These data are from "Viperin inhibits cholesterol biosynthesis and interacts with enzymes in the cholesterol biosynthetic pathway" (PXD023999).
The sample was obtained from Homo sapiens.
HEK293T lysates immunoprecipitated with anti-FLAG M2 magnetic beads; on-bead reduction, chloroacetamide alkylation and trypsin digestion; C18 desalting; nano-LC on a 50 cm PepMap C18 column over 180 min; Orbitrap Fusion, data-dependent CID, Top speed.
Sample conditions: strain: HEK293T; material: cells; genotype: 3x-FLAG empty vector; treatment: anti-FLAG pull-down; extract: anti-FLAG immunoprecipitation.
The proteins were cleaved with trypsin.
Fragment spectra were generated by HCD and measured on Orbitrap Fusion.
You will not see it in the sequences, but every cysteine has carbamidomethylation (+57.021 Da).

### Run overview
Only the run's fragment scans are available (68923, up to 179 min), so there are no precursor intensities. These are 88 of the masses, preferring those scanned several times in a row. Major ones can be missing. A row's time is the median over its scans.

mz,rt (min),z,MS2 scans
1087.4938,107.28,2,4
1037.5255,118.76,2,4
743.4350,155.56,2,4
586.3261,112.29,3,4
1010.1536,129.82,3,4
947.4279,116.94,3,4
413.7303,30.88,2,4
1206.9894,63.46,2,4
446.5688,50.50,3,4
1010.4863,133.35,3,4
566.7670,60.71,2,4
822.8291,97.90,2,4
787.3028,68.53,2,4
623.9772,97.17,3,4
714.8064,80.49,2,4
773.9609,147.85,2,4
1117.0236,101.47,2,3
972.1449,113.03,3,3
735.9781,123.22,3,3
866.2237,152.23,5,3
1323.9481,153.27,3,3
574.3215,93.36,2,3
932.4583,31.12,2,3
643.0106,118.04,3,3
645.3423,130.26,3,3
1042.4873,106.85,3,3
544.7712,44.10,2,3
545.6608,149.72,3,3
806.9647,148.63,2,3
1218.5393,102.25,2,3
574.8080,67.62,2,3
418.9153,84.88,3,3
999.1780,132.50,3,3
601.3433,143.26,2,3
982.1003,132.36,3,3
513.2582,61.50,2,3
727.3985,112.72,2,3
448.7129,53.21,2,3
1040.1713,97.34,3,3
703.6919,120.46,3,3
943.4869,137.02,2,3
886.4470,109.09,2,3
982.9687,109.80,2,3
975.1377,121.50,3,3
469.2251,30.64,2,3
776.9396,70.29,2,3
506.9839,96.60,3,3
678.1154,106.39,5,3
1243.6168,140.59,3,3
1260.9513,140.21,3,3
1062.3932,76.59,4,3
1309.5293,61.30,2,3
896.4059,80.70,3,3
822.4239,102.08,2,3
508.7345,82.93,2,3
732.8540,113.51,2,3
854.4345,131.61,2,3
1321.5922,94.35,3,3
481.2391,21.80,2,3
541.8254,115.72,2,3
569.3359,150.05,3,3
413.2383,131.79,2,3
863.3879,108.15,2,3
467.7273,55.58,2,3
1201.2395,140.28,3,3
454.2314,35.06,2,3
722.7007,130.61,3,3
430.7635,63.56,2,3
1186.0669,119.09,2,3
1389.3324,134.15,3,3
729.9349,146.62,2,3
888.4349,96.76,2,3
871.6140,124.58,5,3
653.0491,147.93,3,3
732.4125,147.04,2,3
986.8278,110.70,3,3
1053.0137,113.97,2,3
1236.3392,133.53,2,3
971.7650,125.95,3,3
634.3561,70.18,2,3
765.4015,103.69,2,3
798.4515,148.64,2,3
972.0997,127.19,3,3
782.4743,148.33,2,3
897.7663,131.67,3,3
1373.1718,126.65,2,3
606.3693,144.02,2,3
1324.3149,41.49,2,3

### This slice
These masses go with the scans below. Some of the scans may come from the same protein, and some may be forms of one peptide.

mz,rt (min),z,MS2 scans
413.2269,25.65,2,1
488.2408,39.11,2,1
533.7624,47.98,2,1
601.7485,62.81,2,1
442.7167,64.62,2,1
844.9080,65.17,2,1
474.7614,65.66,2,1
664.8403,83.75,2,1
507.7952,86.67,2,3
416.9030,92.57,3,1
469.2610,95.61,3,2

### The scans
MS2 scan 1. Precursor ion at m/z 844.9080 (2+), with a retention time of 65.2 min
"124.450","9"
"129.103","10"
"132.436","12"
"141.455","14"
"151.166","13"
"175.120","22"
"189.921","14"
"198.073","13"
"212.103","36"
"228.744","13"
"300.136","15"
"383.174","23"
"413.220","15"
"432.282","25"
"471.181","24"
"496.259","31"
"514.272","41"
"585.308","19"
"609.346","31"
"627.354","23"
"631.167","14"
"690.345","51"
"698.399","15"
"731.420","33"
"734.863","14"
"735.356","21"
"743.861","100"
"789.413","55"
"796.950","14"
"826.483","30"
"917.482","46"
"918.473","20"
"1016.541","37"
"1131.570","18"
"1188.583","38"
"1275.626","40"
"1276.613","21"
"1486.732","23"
Explained peaks: y_1 at 175.120 | y_6 at 690.345 | y_7 at 789.413 | y_8 at 917.482 | y_9 at 1016.541 | y_10 at 1131.570 | y_11 at 1188.583 | y_12 at 1275.626 | y_14 at 1486.732 | y_14++ at 743.861 | y_14-H2O++ at 734.863 | y_14-NH3++ at 735.356 | internal PN at 212.103
Shortlist:
1) TTPNSGDVQVTEDAVR | almost certain

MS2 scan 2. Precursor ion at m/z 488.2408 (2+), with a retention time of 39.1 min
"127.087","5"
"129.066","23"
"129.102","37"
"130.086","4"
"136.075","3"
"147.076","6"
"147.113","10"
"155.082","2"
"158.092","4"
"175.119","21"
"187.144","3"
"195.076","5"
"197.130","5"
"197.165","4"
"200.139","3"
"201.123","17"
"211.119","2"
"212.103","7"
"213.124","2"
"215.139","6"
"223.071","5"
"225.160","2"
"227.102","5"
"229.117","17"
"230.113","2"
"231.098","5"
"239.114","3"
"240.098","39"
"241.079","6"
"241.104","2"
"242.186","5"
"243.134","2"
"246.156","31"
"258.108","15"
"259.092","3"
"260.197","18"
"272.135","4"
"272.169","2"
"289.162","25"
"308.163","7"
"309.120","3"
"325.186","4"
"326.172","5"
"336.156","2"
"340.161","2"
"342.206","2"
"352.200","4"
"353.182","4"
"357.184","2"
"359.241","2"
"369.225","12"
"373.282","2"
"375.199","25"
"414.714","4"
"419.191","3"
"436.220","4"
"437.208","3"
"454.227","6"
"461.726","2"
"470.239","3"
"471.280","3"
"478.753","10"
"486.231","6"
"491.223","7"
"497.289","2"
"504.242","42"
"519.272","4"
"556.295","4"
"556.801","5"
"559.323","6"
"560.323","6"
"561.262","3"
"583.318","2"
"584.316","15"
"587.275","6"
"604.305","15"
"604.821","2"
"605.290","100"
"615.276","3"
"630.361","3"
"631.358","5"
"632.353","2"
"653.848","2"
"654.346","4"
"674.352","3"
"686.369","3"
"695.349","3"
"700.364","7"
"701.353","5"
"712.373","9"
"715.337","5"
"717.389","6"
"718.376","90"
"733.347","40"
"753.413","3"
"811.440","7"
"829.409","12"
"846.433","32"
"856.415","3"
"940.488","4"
Explained peaks: y_1 at 175.119 | y_2 at 246.156 | y_3 at 375.199 | y_4 at 504.242 | y_5 at 605.290 | y_6 at 718.376 | y_7 at 846.433 | b_2 at 258.108 | y_1-NH3 at 158.092 | y_4-H2O at 486.231 | y_5-H2O at 587.275 | y_6-H2O at 700.364 | y_6-NH3 at 701.353 | y_7-NH3 at 829.409 | y_7-H2O++ at 414.714 | b_2-H2O at 240.098 | b_2-NH3 at 241.079 | b_3-H2O at 353.182 | b_4-H2O at 454.227 | a_2 at 230.113 | internal LT-CO at 187.144 | internal LT-H2O at 197.130 | internal LT at 215.139 | internal TE at 231.098 | internal EE at 259.092
Shortlist:
1) EQLTEEAR | almost certain
Looks chimeric with: VEAKPEVQSQPPR/3 at m/z 488.93, with b_2 at 229.117 | y_3 at 369.225 | y_5 at 584.316 | b_6 at 654.346 | y_6 at 712.373 | b_7 at 753.413 | y_7 at 811.440 | y_8 at 940.488

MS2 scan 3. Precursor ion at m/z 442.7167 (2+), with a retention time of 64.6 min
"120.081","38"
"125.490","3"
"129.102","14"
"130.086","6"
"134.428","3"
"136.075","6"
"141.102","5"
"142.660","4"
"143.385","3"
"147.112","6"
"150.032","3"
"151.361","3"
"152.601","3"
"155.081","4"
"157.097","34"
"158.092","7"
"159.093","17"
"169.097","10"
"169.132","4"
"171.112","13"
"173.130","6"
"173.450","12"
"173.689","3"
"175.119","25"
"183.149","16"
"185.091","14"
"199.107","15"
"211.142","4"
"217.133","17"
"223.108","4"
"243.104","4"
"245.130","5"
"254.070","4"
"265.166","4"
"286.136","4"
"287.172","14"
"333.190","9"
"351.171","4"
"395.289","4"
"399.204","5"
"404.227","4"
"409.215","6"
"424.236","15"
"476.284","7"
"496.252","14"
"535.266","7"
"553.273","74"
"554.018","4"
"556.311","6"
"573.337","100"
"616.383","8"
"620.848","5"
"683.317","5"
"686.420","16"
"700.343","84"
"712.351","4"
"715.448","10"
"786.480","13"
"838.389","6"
Explained peaks: y_1 at 175.119 | y_3 at 409.215 | y_4 at 496.252 | y_5 at 553.273 | y_6 at 700.343 | y_7++ at 399.204 | b_2 at 185.091 | y_1-NH3 at 158.092 | y_5-H2O at 535.266 | y_6-NH3 at 683.317 | a_2 at 157.097 | internal PF-CO at 217.133 | internal PF at 245.130 | immonium F at 120.081
Shortlist:
1) SPFGSSFR | almost certain

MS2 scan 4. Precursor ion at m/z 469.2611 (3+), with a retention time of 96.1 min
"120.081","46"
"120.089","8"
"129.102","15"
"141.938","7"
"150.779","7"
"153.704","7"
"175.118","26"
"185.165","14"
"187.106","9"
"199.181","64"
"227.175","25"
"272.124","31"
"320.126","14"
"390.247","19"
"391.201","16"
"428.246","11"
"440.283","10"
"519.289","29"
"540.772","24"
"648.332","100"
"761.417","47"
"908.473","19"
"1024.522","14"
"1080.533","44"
Explained peaks: y_1 at 175.118 | y_3 at 390.247 | y_4 at 519.289 | y_5 at 648.332 | y_6 at 761.417 | y_9 at 1080.533 | y_9++ at 540.772 | b_2 at 227.175 | a_2 at 199.181 | internal VGD at 272.124 | internal GDF at 320.126 | immonium F at 120.081
Shortlist:
1) LLVGDFIEESKR | almost certain

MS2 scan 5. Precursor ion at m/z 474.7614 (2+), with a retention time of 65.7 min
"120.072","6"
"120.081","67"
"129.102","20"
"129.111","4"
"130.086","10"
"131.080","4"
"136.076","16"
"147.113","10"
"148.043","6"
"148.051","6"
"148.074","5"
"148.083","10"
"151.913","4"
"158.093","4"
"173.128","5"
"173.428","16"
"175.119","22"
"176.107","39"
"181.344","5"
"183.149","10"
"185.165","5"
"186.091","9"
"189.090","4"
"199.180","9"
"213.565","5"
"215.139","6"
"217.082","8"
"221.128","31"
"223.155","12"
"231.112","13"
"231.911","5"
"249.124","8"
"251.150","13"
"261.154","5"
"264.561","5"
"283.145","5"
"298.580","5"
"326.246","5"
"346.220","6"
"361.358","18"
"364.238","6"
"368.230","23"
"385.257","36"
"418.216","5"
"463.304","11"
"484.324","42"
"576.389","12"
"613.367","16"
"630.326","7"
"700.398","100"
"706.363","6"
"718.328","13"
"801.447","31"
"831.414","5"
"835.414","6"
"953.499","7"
Explained peaks: y_1 at 175.119 | y_3 at 385.257 | y_4 at 484.324 | y_5 at 613.367 | y_6 at 700.398 | y_7 at 801.447 | b_2 at 249.124 | y_1-NH3 at 158.093 | y_3-NH3 at 368.230 | b_2-H2O at 231.112 | a_2 at 221.128 | internal SE at 217.082 | immonium F at 120.081
Shortlist:
1) FTSEVPIR | almost certain

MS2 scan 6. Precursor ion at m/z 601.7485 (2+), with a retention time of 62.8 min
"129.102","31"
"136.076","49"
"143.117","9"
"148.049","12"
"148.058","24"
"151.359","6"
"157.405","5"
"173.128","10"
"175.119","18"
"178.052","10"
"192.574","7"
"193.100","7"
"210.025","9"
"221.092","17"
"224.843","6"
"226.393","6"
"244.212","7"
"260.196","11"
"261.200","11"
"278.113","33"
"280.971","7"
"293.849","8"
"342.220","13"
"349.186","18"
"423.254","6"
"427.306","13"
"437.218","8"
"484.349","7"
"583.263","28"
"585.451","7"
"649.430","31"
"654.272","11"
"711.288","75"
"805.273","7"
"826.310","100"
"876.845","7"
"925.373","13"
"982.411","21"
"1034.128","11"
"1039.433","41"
Explained peaks: y_1 at 175.119 | y_3 at 437.218 | y_5 at 654.272 | y_6 at 711.288 | y_7 at 826.310 | y_8 at 925.373 | y_9 at 982.411 | y_10 at 1039.433 | b_2 at 221.092 | b_3 at 278.113 | a_2 at 193.100 | immonium Y at 136.076
Shortlist:
1) YGGVDGGCFDR | almost certain

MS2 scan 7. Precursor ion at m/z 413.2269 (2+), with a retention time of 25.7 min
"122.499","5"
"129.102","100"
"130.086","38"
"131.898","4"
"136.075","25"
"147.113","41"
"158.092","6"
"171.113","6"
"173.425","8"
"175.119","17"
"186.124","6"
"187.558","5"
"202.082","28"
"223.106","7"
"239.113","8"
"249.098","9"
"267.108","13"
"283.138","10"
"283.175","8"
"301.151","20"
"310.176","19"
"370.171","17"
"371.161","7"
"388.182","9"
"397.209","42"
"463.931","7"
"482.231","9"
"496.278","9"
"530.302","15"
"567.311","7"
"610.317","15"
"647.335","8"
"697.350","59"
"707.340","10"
Explained peaks: y_1 at 147.113 | y_2 at 310.176 | y_3 at 397.209 | y_4 at 496.278 | y_5 at 610.317 | y_6 at 697.350 | y_1-H2O at 129.102 | y_1-NH3 at 130.086 | internal SN at 202.082 | internal SNV-H2O at 283.138 | internal SNV at 301.151 | internal SNVS at 388.182 | immonium Y at 136.075
Shortlist:
1) KSNVSYK | almost certain

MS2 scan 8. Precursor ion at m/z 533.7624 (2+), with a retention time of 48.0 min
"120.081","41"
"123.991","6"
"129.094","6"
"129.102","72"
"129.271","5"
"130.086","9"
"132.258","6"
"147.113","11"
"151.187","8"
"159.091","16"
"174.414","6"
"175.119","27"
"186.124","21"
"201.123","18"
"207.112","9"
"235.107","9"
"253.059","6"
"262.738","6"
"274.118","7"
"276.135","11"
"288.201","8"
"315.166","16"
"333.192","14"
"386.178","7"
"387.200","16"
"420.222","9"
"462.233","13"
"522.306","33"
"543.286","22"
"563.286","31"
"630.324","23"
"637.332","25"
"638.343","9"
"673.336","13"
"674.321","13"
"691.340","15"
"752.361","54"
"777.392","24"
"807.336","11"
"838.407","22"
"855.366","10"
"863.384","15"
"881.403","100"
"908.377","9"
Explained peaks: y_1 at 175.119 | y_2 at 288.201 | y_4 at 522.306 | y_5 at 637.332 | y_6 at 752.361 | y_7 at 881.403 | b_2 at 186.124 | b_3 at 315.166 | y_7-H2O at 863.384 | internal SF-CO at 207.112 | internal SF at 235.107 | immonium F at 120.081
Shortlist:
1) GKEDDSFLR | almost certain

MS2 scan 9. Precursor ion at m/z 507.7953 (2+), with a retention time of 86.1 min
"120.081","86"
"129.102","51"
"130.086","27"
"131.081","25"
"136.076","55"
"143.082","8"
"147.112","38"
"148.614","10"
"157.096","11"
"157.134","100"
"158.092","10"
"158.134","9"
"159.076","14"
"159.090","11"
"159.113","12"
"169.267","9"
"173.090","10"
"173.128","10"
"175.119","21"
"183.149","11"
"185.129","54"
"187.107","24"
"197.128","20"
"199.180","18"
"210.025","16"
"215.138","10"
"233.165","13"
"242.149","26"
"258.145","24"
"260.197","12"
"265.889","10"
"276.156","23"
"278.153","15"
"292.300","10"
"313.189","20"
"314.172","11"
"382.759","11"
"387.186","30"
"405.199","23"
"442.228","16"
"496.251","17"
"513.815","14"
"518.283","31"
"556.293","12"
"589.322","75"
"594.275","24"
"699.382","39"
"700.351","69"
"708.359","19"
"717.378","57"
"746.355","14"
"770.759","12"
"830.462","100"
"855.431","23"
Explained peaks: y_1 at 147.112 | y_2 at 276.156 | y_3 at 405.199 | y_4 at 518.283 | y_5 at 589.322 | y_6 at 717.378 | y_7 at 830.462 | b_2 at 185.129 | y_1-H2O at 129.102 | y_1-NH3 at 130.086 | y_2-H2O at 258.145 | y_3-H2O at 387.186 | y_6-NH3 at 700.351 | a_2 at 157.134 | internal LQ at 242.149 | internal LQA at 313.189 | internal ALE at 314.172 | internal QALE at 442.228
Shortlist:
1) ALLQALEEK | almost certain

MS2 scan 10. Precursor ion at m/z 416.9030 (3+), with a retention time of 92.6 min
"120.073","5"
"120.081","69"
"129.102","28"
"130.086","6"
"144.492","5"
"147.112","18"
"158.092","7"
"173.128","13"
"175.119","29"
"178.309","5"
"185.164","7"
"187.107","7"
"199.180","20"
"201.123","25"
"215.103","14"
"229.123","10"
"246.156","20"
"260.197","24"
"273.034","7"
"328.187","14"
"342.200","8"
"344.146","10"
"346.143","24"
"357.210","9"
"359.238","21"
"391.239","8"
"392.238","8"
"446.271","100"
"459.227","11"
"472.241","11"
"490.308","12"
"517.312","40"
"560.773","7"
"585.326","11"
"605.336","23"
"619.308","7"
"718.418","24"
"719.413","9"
Explained peaks: y_1 at 175.119 | y_2 at 246.156 | y_3 at 359.238 | y_4 at 446.271 | y_5 at 517.312 | b_3 at 357.210 | b_5 at 585.326 | y_1-NH3 at 158.092 | internal SL-CO at 173.128 | internal SL at 201.123 | internal DLD at 344.146 | internal KDLD at 472.241 | immonium F at 120.081
Shortlist:
1) LKDLDFASLAR | almost certain
Looks chimeric with: ILDVMLK/2 at m/z 416.25, with y_1 at 147.112 | y_2 at 260.197 | b_3 at 342.200 | y_3 at 391.239 | y_4 at 490.308 | y_5 at 605.336 | y_6 at 718.418

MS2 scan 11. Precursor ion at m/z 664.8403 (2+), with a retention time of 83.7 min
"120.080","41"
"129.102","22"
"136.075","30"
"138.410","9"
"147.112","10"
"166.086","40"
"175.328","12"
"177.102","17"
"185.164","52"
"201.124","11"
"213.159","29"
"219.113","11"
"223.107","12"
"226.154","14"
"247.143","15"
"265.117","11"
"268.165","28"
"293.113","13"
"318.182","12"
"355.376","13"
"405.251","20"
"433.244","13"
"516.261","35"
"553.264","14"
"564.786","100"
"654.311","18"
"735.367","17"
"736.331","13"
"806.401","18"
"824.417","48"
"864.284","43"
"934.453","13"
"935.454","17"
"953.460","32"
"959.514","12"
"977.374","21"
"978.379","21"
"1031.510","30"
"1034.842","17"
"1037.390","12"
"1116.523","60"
Explained peaks: y_1 at 147.112 | y_4 at 553.264 | y_5 at 654.311 | y_7 at 824.417 | y_8 at 953.460 | y_9 at 1116.523 | b_2 at 213.159 | y_1-H2O at 129.102 | y_7-H2O at 806.401 | y_8-H2O at 935.454 | a_2 at 185.164 | immonium Y at 136.075
Shortlist:
1) VIYEGLTNYEK | almost certain

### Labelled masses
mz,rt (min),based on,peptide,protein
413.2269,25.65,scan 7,KSNVSYK,SUPT16H
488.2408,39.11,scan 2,EQLTEEAR,DNAJB11
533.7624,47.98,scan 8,GKEDDSFLR,POLR1B
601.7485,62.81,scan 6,YGGVDGGCFDR,DCAF1
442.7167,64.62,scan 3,SPFGSSFR,DCAF1
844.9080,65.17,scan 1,TTPNSGDVQVTEDAVR,GTF2F1
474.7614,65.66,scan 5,FTSEVPIR,ATG2B
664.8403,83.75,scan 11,VIYEGLTNYEK,TRRAP
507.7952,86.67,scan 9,ALLQALEEK,VPS13D
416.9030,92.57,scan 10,LKDLDFASLAR,DDX55
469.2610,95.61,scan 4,LLVGDFIEESKR,VPS13D

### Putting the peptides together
- Scans 3 and 6: 2 peptides of DDB1- and CUL4-associated factor 1 (DCAF1, Q9Y4B6). These scans cover residues 1063-1073 and 1328-1335 of its 1507 residues.
- Scans 4 and 9: 2 peptides of Intermembrane lipid transfer protein VPS13D (VPS13D, Q5THJ4). These scans cover residues 112-120 and 695-706 of its 4388 residues.